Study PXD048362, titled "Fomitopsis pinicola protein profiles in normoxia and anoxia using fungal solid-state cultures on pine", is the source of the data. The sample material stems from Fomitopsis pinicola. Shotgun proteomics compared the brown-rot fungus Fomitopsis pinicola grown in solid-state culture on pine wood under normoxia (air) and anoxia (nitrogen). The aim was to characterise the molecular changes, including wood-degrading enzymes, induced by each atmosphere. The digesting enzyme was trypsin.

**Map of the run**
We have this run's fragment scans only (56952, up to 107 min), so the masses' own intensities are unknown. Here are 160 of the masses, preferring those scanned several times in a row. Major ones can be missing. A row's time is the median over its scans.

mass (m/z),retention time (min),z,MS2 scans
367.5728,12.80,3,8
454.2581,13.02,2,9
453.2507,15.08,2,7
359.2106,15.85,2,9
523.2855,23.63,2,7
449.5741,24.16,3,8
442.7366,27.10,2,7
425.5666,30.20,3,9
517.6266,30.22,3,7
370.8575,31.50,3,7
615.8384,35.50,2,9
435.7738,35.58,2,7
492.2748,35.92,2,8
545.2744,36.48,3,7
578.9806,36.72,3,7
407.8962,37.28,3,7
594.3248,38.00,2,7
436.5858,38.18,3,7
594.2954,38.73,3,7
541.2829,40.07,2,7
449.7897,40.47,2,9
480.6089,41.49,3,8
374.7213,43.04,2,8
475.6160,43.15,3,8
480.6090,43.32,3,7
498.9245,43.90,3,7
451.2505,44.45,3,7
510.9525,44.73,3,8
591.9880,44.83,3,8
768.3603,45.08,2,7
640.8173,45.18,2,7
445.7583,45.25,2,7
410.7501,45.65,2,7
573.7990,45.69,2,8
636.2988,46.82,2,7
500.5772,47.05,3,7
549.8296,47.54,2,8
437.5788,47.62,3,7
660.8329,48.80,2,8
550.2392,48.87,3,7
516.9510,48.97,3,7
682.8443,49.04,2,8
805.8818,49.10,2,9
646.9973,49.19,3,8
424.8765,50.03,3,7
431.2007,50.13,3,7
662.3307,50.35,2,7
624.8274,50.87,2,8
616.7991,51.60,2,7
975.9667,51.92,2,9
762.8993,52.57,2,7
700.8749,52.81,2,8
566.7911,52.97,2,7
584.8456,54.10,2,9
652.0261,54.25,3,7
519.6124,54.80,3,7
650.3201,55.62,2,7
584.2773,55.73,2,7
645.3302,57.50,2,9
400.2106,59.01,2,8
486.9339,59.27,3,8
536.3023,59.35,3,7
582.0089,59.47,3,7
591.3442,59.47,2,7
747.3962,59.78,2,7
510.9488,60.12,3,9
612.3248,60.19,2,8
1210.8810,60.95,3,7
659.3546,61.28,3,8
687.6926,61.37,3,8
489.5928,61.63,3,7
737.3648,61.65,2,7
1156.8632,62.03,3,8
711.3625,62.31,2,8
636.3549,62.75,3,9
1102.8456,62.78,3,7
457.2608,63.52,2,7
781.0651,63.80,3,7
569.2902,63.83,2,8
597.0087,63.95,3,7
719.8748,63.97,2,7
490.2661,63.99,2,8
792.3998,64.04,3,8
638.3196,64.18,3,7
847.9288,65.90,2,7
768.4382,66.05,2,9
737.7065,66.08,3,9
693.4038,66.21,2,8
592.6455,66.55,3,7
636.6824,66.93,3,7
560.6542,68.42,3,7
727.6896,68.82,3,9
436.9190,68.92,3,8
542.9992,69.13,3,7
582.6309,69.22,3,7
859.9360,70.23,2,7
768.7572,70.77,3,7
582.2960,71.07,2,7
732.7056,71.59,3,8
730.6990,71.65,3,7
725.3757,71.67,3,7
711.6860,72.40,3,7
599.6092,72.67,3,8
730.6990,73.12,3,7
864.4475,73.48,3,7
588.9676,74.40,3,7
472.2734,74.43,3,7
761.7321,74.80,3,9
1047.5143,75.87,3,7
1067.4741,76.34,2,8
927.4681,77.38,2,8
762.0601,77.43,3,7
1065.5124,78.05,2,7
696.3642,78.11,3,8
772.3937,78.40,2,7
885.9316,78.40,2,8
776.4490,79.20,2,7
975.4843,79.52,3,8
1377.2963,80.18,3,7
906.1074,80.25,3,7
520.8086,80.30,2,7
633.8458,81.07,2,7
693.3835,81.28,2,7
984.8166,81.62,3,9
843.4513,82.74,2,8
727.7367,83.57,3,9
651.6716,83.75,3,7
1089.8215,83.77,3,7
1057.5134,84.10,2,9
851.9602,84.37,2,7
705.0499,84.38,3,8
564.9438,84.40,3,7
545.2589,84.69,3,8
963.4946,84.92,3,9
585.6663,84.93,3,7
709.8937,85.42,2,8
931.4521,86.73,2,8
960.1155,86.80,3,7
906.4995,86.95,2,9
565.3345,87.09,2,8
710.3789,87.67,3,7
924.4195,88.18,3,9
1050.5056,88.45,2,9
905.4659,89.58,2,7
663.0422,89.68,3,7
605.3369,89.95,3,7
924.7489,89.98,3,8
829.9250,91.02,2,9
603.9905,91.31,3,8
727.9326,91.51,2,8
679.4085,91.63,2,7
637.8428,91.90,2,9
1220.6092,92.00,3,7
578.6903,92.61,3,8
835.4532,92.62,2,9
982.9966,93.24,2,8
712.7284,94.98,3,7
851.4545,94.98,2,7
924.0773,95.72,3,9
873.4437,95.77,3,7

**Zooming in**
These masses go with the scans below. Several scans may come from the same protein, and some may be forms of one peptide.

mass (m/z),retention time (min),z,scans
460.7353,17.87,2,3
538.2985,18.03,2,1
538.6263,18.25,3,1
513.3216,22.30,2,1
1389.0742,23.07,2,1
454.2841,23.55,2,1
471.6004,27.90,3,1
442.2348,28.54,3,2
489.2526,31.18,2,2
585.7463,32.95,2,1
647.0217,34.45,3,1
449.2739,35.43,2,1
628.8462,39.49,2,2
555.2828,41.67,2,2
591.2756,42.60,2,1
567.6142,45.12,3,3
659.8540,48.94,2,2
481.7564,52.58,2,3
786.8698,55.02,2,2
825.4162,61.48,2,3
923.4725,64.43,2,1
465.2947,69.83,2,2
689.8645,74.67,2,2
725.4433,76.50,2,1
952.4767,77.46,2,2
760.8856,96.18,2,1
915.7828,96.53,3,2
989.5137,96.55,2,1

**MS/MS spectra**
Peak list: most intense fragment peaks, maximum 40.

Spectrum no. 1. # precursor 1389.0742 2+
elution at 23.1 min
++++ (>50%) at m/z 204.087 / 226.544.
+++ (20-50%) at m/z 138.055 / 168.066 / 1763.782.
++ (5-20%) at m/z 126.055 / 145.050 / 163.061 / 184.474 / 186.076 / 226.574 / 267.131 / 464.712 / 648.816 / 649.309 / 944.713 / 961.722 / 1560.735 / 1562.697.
What each peak is: no assignments
Rank 1: no reliable match

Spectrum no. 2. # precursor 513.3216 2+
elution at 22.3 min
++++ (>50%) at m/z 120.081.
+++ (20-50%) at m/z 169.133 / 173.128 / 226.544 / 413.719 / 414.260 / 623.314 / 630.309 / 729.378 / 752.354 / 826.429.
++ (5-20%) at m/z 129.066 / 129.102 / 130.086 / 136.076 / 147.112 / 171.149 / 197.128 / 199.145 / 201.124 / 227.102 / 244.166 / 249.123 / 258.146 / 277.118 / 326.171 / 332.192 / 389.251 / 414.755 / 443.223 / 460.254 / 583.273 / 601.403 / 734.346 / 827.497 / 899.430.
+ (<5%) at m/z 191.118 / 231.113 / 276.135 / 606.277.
What each peak is:
- 129.102: y1-H2O+
- 130.086: y1-NH3+
- 147.112: y1+
- 171.149: a2+
- 199.145: b2+
- 389.251: y4+
- 414.260: y8++
- 601.403: y6+
- 827.497: y8+
Rank 1: VVPEVLGGKK
Probability: 90%
Apparently also in the isolation window: GAFEYQGQK (2+), giving b2+ 129.066, b3+ 276.135, y3+ 332.192, y4+ 460.254, y5+ 623.314, y6+ 752.354, y7+ 899.430

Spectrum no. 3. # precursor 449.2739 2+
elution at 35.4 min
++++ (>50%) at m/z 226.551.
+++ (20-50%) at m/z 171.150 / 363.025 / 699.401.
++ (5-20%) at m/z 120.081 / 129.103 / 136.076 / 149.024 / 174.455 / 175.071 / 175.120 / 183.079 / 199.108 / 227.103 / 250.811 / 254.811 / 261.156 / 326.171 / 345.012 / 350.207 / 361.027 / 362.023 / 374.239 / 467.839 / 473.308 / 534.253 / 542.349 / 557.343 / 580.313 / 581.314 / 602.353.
Against scan 2, the neutral mass is about 128.10 Da lighter. Shifted by that mass, divided by the ion's charge: that scan's y4+ to 261.156 (y3+ here), y6+ to 473.308 (y5+ here), y8+ to 699.401 (y7+ here), y8++ to 350.207 (y7++ here).
What each peak is:
- 129.103: y1-H2O+
- 171.150: a2+
- 261.156: y3+
- 326.171: int(VPE)
- 350.207: y7++
- 374.239: y4+
- 473.308: y5+
- 602.353: y6+
- 699.401: y7+
Rank 1: VVPEVLGGK
Probability: 99%

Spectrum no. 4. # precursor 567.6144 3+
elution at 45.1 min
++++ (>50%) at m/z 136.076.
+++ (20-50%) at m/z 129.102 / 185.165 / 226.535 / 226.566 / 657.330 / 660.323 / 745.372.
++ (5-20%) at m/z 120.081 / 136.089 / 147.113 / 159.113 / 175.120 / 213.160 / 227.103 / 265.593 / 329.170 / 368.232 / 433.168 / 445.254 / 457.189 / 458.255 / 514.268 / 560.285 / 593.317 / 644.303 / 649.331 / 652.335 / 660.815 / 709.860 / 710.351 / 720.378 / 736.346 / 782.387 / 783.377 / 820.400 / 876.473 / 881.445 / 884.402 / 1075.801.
What each peak is:
- 120.081: F immonium
- 136.076: Y immonium
- 175.120: y1+
- 329.170: y6++
- 445.254: y4+
- 560.285: y5+
- 657.330: y6+
- 782.387: b6+
- 820.400: y7+
- 881.445: b7+
Rank 1: KFVDEYVYPDAQAR
Probability: 90%

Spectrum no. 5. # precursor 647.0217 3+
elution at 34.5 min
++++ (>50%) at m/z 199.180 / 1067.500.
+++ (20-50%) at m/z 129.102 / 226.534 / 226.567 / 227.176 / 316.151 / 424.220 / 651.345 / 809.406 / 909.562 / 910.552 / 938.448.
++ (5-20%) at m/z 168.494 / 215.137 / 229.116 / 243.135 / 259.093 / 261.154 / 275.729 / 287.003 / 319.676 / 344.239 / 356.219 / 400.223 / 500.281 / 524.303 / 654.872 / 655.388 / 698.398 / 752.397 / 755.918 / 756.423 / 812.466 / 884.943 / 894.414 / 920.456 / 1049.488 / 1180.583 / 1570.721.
What each peak is:
- 316.151: b3+
- 500.281: y4+
- 654.872: y12++
- 698.398: y13++
- 755.918: y14++
- 756.423: y14++ M+1
- 812.466: y15++
- 909.562: y8+
- 1180.583: b12-H2O+
Rank 1: SDILDSPSSKPALKPEVR
Probability: 90%
Apparently also in the isolation window: LLEEGTGAVYNK (2+), giving b2+ 227.176, y2+ 261.154, b3+ 356.219, y3+ 424.220, y6+ 651.345, y7+ 752.397, y10+ 1067.500

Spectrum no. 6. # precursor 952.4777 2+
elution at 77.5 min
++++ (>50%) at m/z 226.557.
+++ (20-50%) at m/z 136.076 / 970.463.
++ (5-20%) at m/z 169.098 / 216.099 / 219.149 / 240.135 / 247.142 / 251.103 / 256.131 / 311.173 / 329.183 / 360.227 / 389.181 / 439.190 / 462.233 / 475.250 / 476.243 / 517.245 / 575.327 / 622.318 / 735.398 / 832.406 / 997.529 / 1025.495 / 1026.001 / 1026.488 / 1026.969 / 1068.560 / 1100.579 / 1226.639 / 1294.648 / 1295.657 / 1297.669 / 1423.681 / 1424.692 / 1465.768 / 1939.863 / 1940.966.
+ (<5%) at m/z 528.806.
What each peak is:
- 136.076: Y immonium
- 240.135: int(PAA)
- 256.131: int(SPA)
- 360.227: y3+
- 439.190: b4+
- 475.250: y4+
- 622.318: y5+
- 735.398: y6+
- 997.529: y8+
- 1068.560: y9+
- 1226.639: y11+
- 1297.669: y12+
- 1465.768: y14+
Rank 1: TSYSPAAGTAYVIFDNVK
Probability: 99%

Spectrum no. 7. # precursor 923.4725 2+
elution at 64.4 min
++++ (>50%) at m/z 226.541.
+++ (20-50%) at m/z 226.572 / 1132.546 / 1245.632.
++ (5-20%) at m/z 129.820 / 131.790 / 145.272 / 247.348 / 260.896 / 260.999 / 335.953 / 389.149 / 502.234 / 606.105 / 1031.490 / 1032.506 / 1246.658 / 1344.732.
What each peak is:
- 389.149: b3+
- 502.234: b4+
- 1132.546: y11+
- 1245.632: y12+
- 1344.732: y13+
Rank 1: VC[+57.0215]ELVITGQGDSVELAR
Probability: 90%

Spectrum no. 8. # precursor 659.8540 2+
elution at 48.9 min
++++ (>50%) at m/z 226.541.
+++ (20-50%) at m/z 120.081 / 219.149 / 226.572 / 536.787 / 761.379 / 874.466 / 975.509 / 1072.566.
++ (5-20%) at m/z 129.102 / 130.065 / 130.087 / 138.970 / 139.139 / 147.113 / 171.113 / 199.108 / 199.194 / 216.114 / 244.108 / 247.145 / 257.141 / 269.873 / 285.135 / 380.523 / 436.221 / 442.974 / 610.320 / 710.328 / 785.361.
What each peak is:
- 120.081: F immonium
- 129.102: y1-H2O+
- 130.087: y1-NH3+
- 147.113: y1+
- 171.113: int(PT-CO)
- 199.108: int(PT)
- 219.149: a2+
- 247.145: b2+
- 536.787: y10++
- 610.320: y11++
- 761.379: y7+
- 874.466: y8+
- 975.509: y9+
- 1072.566: y10+
Rank 1: VFPTINNGEISK
Probability: 99%

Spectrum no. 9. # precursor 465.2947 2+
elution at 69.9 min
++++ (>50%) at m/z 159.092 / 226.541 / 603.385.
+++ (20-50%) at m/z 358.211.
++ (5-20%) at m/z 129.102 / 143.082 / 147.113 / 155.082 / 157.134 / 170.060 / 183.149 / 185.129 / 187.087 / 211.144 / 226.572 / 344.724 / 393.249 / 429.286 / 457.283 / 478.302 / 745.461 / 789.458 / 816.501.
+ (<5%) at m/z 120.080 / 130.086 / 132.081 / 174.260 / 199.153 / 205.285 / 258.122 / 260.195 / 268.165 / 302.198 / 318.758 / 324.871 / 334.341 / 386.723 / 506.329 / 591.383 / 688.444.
What each peak is:
- 120.080: F immonium
- 129.102: y1-H2O+
- 130.086: y1-NH3+
- 147.113: y1+
- 157.134: a2+
- 185.129: b2+
- 260.195: y2+
- 344.724: y6++
- 478.302: y4+
- 591.383: y5+
- 688.444: y6+
- 745.461: y7+
- 816.501: y8+
Rank 1: LAGPIAFLK
Probability: 99%

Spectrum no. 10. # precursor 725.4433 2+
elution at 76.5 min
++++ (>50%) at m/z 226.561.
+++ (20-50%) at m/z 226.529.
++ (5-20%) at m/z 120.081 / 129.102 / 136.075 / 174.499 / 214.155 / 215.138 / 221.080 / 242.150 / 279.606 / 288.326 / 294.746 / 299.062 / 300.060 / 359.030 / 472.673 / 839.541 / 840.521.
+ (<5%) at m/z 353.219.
What each peak is:
- 129.102: y1-H2O+
- 214.155: a2+
- 242.150: b2+
- 839.541: y8+
Rank 1: QLGVNVPVILVGNK
Probability: 60%
Other candidates: none of these 40%

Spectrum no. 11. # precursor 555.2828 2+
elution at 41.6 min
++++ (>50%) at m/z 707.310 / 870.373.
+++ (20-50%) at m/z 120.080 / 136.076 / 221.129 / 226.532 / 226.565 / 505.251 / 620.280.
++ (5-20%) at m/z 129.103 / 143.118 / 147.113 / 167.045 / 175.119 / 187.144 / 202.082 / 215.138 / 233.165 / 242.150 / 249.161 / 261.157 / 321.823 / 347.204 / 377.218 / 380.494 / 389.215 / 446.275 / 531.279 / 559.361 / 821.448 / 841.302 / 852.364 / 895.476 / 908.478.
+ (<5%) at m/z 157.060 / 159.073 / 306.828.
What each peak is:
- 120.080: F immonium
- 175.119: y1+
- 202.082: b2+
- 347.204: y3+
- 446.275: y4+
- 559.361: y5+
- 821.448: y7+
- 908.478: y8+
Rank 1: SNSDFLVTAR
Probability: 99%
Apparently also in the isolation window: AGIYSDSGWR (2+), giving b3+ 242.150, y4+ 505.251, y5+ 620.280, y6+ 707.310, y7+ 870.373

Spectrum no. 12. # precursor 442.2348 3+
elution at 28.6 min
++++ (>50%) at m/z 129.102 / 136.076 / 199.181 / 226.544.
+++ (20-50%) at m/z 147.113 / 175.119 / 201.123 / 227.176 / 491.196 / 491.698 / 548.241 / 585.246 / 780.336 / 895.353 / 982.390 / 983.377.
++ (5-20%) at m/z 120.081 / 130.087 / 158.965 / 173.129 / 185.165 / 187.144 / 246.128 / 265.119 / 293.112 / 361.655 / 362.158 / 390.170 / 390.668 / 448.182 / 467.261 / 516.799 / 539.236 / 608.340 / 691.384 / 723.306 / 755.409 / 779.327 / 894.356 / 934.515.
What each peak is:
- 129.102: y1-H2O+
- 130.087: y1-NH3+
- 136.076: Y immonium
- 147.113: y1+
- 265.119: a2+
- 293.112: b2+
- 467.261: y7++
- 516.799: y8++
- 691.384: y5+
Rank 1: YEVLERPQYK
Probability: 90%

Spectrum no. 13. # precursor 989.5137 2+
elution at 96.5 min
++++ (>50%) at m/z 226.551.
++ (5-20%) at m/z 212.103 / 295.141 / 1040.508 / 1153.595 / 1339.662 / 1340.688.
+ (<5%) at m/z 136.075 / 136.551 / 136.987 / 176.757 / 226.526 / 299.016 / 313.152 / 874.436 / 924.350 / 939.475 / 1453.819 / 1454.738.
What each peak is:
- 295.141: int(PNT-H2O)
- 313.152: int(PNT)
- 874.436: y15-NH3++
- 939.475: y8+
- 1040.508: y9+
- 1153.595: y10+
- 1339.662: y11+
Rank 1: VNPNTIWITGEFFGVQR
Probability: 90%

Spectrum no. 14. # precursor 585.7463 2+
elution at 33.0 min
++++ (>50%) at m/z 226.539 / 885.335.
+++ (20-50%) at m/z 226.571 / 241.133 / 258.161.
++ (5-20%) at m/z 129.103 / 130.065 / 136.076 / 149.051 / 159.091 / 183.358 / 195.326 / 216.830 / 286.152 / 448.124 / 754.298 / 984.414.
What each peak is:
- 159.091: W immonium
- 258.161: a2+
- 286.152: b2+
- 754.298: y6+
- 885.335: y7+
- 984.414: y8+
Rank 1: WVMC[+57.0215]C[+57.0215]TSAR
Probability: 90%

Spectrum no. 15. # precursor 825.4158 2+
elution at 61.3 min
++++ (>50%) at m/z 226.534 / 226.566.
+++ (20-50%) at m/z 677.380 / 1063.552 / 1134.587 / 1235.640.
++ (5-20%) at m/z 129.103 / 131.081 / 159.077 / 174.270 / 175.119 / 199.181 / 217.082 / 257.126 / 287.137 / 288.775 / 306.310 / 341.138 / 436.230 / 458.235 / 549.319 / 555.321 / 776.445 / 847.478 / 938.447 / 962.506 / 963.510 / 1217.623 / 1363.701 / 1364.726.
What each peak is:
- 131.081: a2+
- 159.077: b2+
- 175.119: y1+
- 217.082: int(TD)
- 257.126: int(QQ)
- 287.137: b3+
- 436.230: y4+
- 549.319: y5+
- 677.380: y6+
- 776.445: y7+
- 847.478: y8+
- 962.506: y9+
- 963.510: y9+ M+1
- 1063.552: y10+
- 1134.587: y11+
- 1217.623: y12-H2O+
- 1235.640: y12+
- 1363.701: y13+
Rank 1: SAQQTATDAVQIFGGR
Probability: 99%

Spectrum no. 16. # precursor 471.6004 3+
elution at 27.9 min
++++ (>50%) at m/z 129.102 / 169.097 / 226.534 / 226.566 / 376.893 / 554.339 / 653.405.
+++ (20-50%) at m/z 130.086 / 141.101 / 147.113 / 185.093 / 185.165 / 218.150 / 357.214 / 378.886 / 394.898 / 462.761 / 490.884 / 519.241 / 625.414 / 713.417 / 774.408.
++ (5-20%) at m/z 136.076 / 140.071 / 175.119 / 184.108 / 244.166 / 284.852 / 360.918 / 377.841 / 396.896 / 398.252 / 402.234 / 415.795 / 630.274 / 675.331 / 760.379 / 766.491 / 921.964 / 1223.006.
What each peak is:
- 129.102: y1-H2O+
- 130.086: y1-NH3+
- 147.113: y1+
- 218.150: y2+
- 398.252: b3+
- 519.241: y5+
- 554.339: b5+
- 625.414: a6+
- 630.274: y6-NH3+
- 653.405: b6+
- 760.379: y7+
- 766.491: b7+
Rank 1: RLQVGVIQGEDAK
Probability: 99%

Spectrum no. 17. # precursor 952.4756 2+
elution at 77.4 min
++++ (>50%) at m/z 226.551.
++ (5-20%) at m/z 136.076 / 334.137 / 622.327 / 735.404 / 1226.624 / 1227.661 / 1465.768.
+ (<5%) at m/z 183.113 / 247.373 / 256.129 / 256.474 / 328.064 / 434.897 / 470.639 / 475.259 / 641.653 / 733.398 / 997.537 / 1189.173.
Same precursor as scan 6 and at about the same time. The peaks in common include scan 6's y4+, y5+, y6+, y8+, y11+ and y14+.
What each peak is:
- 136.076: Y immonium
- 256.129: int(SPA)
- 334.137: b3-H2O+
- 475.259: y4+
- 622.327: y5+
- 733.398: y14++
- 735.404: y6+
- 997.537: y8+
- 1226.624: y11+
- 1465.768: y14+
Rank 1: TSYSPAAGTAYVIFDNVK
Probability: 90%

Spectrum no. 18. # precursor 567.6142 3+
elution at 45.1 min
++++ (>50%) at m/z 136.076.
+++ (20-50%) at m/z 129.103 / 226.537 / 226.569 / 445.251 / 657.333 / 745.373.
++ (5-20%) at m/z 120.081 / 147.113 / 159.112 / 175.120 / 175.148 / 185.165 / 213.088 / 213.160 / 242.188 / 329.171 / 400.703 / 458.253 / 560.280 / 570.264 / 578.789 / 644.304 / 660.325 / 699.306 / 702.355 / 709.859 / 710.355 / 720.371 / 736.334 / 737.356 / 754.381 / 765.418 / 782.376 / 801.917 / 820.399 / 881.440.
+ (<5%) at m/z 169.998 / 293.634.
Same precursor as scan 4 and at about the same time. Recurring here: scan 4's b6+, b7+, y1+, y4+, y5+, y6+, y6++ and y7+.
What each peak is:
- 120.081: F immonium
- 136.076: Y immonium
- 175.120: y1+
- 213.088: int(PD)
- 329.171: y6++
- 445.251: y4+
- 560.280: y5+
- 657.333: y6+
- 754.381: a6+
- 782.376: b6+
- 820.399: y7+
- 881.440: b7+
Rank 1: KFVDEYVYPDAQAR
Probability: 90%

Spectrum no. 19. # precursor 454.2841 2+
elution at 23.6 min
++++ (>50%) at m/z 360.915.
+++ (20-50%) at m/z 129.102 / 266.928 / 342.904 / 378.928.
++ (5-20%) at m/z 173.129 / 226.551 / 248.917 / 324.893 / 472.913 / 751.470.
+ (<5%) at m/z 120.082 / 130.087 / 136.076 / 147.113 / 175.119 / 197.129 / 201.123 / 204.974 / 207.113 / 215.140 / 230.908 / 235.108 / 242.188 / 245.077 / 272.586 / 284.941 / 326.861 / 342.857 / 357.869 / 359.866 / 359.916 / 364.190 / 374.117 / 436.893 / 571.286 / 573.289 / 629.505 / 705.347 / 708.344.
What each peak is: no assignments
Rank 1: no confident match

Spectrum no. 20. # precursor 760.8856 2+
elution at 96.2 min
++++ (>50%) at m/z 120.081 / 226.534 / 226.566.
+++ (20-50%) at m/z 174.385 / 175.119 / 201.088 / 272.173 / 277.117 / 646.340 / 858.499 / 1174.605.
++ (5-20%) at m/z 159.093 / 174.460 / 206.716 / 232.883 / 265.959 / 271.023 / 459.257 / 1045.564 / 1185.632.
What each peak is: no assignments
Rank 1: unknown

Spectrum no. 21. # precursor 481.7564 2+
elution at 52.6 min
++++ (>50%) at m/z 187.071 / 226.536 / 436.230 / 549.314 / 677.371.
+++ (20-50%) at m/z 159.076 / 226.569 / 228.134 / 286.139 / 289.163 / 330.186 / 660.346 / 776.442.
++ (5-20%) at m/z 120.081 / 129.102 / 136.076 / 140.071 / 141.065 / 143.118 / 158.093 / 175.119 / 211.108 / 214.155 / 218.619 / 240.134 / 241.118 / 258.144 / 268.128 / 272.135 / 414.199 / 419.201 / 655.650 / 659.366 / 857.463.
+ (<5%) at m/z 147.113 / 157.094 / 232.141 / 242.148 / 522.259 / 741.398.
Against scan 15, this peptide measures about 687.32 Da lighter. Shared peaks include that scan's y1+, y4+, y5+, y6+ and y7+.
What each peak is:
- 120.081: F immonium
- 158.093: y1-NH3+
- 159.076: a2+
- 175.119: y1+
- 187.071: b2+
- 214.155: int(QI-CO)
- 218.619: y4++
- 228.134: int(VQ)
- 232.141: y2+
- 242.148: int(QI)
- 258.144: a3+
- 268.128: b3-H2O+
- 272.135: y3-NH3+
- 286.139: b3+
- 289.163: y3+
- 414.199: b4+
- 419.201: y4-NH3+
- 436.230: y4+
- 549.314: y5+
- 660.346: y6-NH3+
- 677.371: y6+
- 776.442: y7+
Rank 1: DAVQIFGGR
Probability: 99%

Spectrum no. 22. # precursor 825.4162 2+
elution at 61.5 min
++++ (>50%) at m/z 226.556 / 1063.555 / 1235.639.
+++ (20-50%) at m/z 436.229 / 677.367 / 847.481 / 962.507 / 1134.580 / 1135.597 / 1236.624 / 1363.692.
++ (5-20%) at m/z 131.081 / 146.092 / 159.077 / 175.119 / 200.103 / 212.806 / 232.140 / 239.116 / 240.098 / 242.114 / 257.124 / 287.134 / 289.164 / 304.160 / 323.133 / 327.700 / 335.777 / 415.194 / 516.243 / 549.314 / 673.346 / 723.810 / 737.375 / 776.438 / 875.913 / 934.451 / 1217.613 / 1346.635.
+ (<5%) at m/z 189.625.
Same precursor as scan 15 and at about the same time. Shared peaks include scan 15's y6+, y7+, y8+, y9+, y10+, y11+, y12+ and y13+.
What each peak is:
- 131.081: a2+
- 159.077: b2+
- 175.119: y1+
- 200.103: int(AQ)
- 232.140: y2+
- 257.124: int(QQ)
- 287.134: b3+
- 289.164: y3+
- 415.194: b4+
- 436.229: y4+
- 516.243: b5+
- 549.314: y5+
- 673.346: y13-H2O++
- 677.367: y6+
- 737.375: y14-H2O++
- 776.438: y7+
- 847.481: y8+
- 962.507: y9+
- 1063.555: y10+
- 1134.580: y11+
- 1217.613: y12-H2O+
- 1235.639: y12+
- 1363.692: y13+
Rank 1: SAQQTATDAVQIFGGR
Probability: 99%

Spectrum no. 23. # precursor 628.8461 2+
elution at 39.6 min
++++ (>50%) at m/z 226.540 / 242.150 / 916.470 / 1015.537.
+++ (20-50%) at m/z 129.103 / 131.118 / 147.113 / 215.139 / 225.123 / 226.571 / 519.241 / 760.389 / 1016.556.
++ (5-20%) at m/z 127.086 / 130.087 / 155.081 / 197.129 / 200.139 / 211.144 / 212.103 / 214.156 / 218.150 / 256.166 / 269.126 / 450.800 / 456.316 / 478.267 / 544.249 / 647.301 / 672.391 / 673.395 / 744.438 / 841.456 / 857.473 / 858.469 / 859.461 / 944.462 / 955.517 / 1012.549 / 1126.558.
Compared with scan 16, this peptide measures about 156.10 Da lighter. Recurring here: scan 16's y1+, y2+, y5+ and y7+. Shifted by that mass: scan 16's b3+ to 242.150 (b2+ here).
What each peak is:
- 129.103: y1-H2O+
- 130.087: y1-NH3+
- 147.113: y1+
- 200.139: y2-H2O+
- 214.156: a2+
- 218.150: y2+
- 225.123: b2-NH3+
- 242.150: b2+
- 256.166: int(VGV)
- 519.241: y5+
- 647.301: y6+
- 760.389: y7+
- 841.456: y8-H2O+
- 859.461: y8+
- 916.470: y9+
- 1015.537: y10+
- 1126.558: y11-NH3+
Rank 1: LQVGVIQGEDAK
Probability: 99%

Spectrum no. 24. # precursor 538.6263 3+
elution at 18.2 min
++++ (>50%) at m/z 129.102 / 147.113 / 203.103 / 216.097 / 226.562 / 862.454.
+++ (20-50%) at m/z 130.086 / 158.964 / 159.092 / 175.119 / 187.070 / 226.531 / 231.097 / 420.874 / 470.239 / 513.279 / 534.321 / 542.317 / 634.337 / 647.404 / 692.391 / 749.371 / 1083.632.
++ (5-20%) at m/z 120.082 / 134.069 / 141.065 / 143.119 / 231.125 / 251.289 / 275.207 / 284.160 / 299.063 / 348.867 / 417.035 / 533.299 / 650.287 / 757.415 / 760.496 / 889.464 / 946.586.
What each peak is:
- 129.102: y1-H2O+
- 130.086: y1-NH3+
- 147.113: y1+
- 159.092: W immonium
- 203.103: a2+
- 231.097: b2+
- 275.207: y2+
- 534.321: y5+
- 542.317: y9++
- 647.404: y6+
- 650.287: b6-H2O+
- 692.391: y12++
- 760.496: y7+
- 946.586: y8+
- 1083.632: y9+
Rank 1: TEDGKHWIITGTKK
Probability: 99%

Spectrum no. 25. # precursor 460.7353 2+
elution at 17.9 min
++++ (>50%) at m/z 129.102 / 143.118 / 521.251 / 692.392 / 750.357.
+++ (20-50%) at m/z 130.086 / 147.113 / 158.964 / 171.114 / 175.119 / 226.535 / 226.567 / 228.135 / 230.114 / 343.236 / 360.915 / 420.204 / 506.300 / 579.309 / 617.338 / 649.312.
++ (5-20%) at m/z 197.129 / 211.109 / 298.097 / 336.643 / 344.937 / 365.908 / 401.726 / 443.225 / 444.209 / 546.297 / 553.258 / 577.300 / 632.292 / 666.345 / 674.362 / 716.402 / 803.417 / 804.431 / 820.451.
What each peak is:
- 143.118: a2+
- 171.114: b2+
- 175.119: y1+
- 420.204: y4+
- 521.251: y5+
- 649.312: y6+
- 750.357: y7+
Rank 1: GITQTGMGR
Probability: 99%
Apparently also in the isolation window: HC[+57.0215]VVGIVANEKR (3+), giving b2+ 298.097, y4+ 546.297, b5+ 553.258, y5+ 617.338, b6+ 666.345, y6+ 716.402

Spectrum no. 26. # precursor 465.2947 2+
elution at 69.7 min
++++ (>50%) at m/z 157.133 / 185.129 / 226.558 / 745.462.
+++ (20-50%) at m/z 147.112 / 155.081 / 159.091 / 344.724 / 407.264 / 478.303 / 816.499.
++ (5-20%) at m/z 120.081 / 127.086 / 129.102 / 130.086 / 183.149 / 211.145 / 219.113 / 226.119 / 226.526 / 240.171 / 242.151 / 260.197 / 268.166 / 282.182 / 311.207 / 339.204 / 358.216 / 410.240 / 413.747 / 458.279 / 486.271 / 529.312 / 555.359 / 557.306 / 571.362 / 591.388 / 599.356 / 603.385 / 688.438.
Same precursor as scan 9 and at about the same time. The peaks in common include scan 9's y1+, y2+, y4+, y5+, y6+, y6++, y7+ and y8+.
What each peak is:
- 120.081: F immonium
- 127.086: int(GP-CO)
- 129.102: y1-H2O+
- 130.086: y1-NH3+
- 147.112: y1+
- 155.081: int(GP)
- 157.133: a2+
- 183.149: int(PI-CO)
- 185.129: b2+
- 211.145: int(PI)
- 219.113: int(AF)
- 226.119: int(AGP)
- 242.151: b3+
- 260.197: y2+
- 268.166: int(GPI)
- 282.182: int(PIA)
- 311.207: a4+
- 339.204: b4+
- 344.724: y6++
- 407.264: y3+
- 478.303: y4+
- 591.388: y5+
- 688.438: y6+
- 745.462: y7+
- 816.499: y8+
Rank 1: LAGPIAFLK
Probability: 99%

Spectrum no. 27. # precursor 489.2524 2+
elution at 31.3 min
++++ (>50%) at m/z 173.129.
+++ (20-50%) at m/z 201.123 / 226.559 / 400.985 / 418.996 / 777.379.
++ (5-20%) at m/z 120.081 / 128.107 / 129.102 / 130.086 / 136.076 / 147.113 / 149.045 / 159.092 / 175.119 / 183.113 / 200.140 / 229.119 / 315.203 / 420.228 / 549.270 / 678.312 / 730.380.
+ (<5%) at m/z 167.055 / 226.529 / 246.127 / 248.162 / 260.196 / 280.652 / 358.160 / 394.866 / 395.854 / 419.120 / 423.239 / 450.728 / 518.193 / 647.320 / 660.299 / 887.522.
What each peak is:
- 129.102: y1-H2O+
- 130.086: y1-NH3+
- 147.113: y1+
- 173.129: a2+
- 183.113: b2-H2O+
- 201.123: b2+
- 229.119: int(VE)
- 260.196: y2+
- 358.160: int(VEE)
- 419.120: int(EEC[+57.0215])
- 420.228: y3+
- 518.193: int(VEEC[+57.0215])
- 549.270: y4+
- 660.299: y5-H2O+
- 678.312: y5+
- 777.379: y6+
Rank 1: SIVEEC[+57.0215]LK
Probability: 99%

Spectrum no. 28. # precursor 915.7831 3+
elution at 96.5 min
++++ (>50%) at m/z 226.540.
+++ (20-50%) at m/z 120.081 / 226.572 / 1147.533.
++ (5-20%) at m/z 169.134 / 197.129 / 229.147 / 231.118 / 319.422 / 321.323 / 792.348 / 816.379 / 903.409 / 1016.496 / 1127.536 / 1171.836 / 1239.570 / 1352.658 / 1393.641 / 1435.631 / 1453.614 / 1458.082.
What each peak is:
- 120.081: F immonium
- 169.134: a2+
- 197.129: b2+
- 231.118: int(VM)
- 816.379: y6+
- 903.409: y7+
- 1016.496: y8+
- 1147.533: y9+
- 1239.570: b13+
- 1352.658: b14+
- 1393.641: y11+
Rank 1: VPVENTLGEEGGGIFVMLSNFNHER
Probability: 90%

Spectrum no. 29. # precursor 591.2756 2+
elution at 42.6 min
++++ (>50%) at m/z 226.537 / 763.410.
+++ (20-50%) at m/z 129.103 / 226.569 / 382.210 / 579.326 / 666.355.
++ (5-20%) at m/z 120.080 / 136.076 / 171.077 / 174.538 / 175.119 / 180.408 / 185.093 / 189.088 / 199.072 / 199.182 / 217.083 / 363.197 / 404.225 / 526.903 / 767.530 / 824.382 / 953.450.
What each peak is:
- 120.080: F immonium
- 175.119: y1+
- 185.093: int(PS)
- 189.088: a2+
- 199.072: b2-H2O+
- 217.083: b2+
- 382.210: y7++
- 579.326: y5+
- 666.355: y6+
- 763.410: y7+
Rank 1: ESSDPSGFLSR
Probability: 99%

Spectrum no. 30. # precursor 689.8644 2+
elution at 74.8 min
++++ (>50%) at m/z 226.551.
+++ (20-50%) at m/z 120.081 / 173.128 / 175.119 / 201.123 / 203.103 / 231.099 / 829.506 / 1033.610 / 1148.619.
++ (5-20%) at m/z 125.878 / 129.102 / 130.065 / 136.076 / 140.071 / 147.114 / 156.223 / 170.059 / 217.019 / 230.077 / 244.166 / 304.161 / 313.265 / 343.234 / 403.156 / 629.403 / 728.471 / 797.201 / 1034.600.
What each peak is:
- 120.081: F immonium
- 173.128: int(TV-CO)
- 175.119: y1+
- 201.123: int(TV)
- 203.103: a2+
- 231.099: b2+
- 304.161: y2+
- 629.403: y5+
- 728.471: y6+
- 829.506: y7+
- 1033.610: y9+
- 1148.619: y10+
Rank 1: TEDGFTVILVER
Probability: 99%

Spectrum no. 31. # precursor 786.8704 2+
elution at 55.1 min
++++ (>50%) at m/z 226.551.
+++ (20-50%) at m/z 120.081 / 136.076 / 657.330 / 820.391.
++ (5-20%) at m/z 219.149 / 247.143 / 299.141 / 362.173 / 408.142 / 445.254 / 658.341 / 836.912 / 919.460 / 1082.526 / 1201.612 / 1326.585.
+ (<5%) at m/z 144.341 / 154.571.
Compared with scan 18, this peptide measures about 128.09 Da lighter. The peaks in common include scan 18's y4+, y6+ and y7+.
What each peak is:
- 120.081: F immonium
- 136.076: Y immonium
- 219.149: a2+
- 247.143: b2+
- 362.173: b3+
- 408.142: int(DEY)
- 445.254: y4+
- 657.330: y6+
- 820.391: y7+
- 919.460: y8+
- 1082.526: y9+
- 1326.585: y11+
Rank 1: FVDEYVYPDAQAR
Probability: 99%

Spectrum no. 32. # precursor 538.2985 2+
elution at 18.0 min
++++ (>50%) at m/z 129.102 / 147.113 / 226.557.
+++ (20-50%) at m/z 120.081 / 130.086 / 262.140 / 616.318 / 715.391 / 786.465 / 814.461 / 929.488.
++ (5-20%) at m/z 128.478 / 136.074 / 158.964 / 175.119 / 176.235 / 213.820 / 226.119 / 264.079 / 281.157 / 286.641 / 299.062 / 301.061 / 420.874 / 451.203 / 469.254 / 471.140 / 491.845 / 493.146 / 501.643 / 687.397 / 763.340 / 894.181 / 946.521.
What each peak is:
- 120.081: F immonium
- 129.102: y1-H2O+
- 130.086: y1-NH3+
- 147.113: y1+
- 262.140: y2+
- 469.254: b4+
- 616.318: b5+
- 687.397: a6+
- 715.391: b6+
- 786.465: a7+
- 814.461: b7+
- 929.488: b8+
Rank 1: RPSQFVVDK
Probability: 99%

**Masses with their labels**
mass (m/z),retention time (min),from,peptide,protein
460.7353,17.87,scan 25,GITQTGMGR,Cytochrome b5 heme-binding domain-containing protein (S8ERQ4)
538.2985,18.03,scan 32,RPSQFVVDK,Cytochrome b5 heme-binding domain-containing protein (S8ERQ4)
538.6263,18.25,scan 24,TEDGKHWIITGTKK,Cytochrome b5 heme-binding domain-containing protein (S8ERQ4)
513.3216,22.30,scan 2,VVPEVLGGKK,Cytochrome b5 heme-binding domain-containing protein (S8ERQ4)
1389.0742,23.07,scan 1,unknown,-
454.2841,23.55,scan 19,unknown,-
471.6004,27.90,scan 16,RLQVGVIQGEDAK,Cytochrome b5 heme-binding domain-containing protein (S8ERQ4)
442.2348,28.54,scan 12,YEVLERPQYK,Cytochrome b5 heme-binding domain-containing protein (S8ERQ4)
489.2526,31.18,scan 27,SIVEEC[+57.0215]LK,Cytochrome b5 heme-binding domain-containing protein (S8ERQ4)
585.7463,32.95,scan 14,WVMC[+57.0215]C[+57.0215]TSAR,Cytochrome b5 heme-binding domain-containing protein (S8ERQ4)
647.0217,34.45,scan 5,SDILDSPSSKPALKPEVR,K Homology domain-containing protein (S8EG84)
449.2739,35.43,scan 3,VVPEVLGGK,Cytochrome b5 heme-binding domain-containing protein (S8ERQ4)
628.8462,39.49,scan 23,LQVGVIQGEDAK,Cytochrome b5 heme-binding domain-containing protein (S8ERQ4)
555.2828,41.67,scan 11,SNSDFLVTAR,K Homology domain-containing protein (S8EG84)
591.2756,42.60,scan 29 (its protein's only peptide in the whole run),ESSDPSGFLSR,MFS DHA1 protein (S8EHQ2) (rests on one peptide)
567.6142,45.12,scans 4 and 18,KFVDEYVYPDAQAR,Cytochrome b5 heme-binding domain-containing protein (S8ERQ4)
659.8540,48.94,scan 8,VFPTINNGEISK,Cytochrome b5 heme-binding domain-containing protein (S8ERQ4)
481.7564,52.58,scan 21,DAVQIFGGR,Cytochrome b5 heme-binding domain-containing protein (S8ERQ4)
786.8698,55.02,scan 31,FVDEYVYPDAQAR,Cytochrome b5 heme-binding domain-containing protein (S8ERQ4)
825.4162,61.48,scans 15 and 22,SAQQTATDAVQIFGGR,Cytochrome b5 heme-binding domain-containing protein (S8ERQ4)
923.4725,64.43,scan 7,VC[+57.0215]ELVITGQGDSVELAR,K Homology domain-containing protein (S8EG84)
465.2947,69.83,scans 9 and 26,LAGPIAFLK,Cytochrome b5 heme-binding domain-containing protein (S8ERQ4)
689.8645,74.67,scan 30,TEDGFTVILVER,Cytochrome b5 heme-binding domain-containing protein (S8ERQ4)
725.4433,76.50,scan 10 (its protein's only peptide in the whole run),QLGVNVPVILVGNK (uncertain),"Mitochondrial Rho GTPase (A0A165TTI8), if the peptide is right (rests on one peptide)"
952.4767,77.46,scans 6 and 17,TSYSPAAGTAYVIFDNVK,Cytochrome b5 heme-binding domain-containing protein (S8ERQ4)
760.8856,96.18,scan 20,unknown,-
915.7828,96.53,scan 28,VPVENTLGEEGGGIFVMLSNFNHER,Cytochrome b5 heme-binding domain-containing protein (S8ERQ4)
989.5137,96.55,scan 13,VNPNTIWITGEFFGVQR,K Homology domain-containing protein (S8EG84)

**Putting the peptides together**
- Scans 2, 3, 4, 6, 8, 9, 12, 14, 15, 16, 17, 18, 21, 22, 23, 24, 25, 26, 27, 28, 30, 31 and 32: 19 peptides of Cytochrome b5 heme-binding domain-containing protein (FOMPIDRAFT_1138891, S8ERQ4, Fomitopsis schrenkii). These scans cover residues 68-102, 133-146, 152-160, 239-248, 273-286, 303-314, 325-376, 380-387, 442-450 and 456-480 of its 520 residues.
- Scans 5, 7, 11 and 13: 4 peptides of K Homology domain-containing protein (FOMPIDRAFT_148739, S8EG84, Fomitopsis schrenkii). These scans cover residues 126-143, 189-205, 282-298 and 744-753 of its 1009 residues.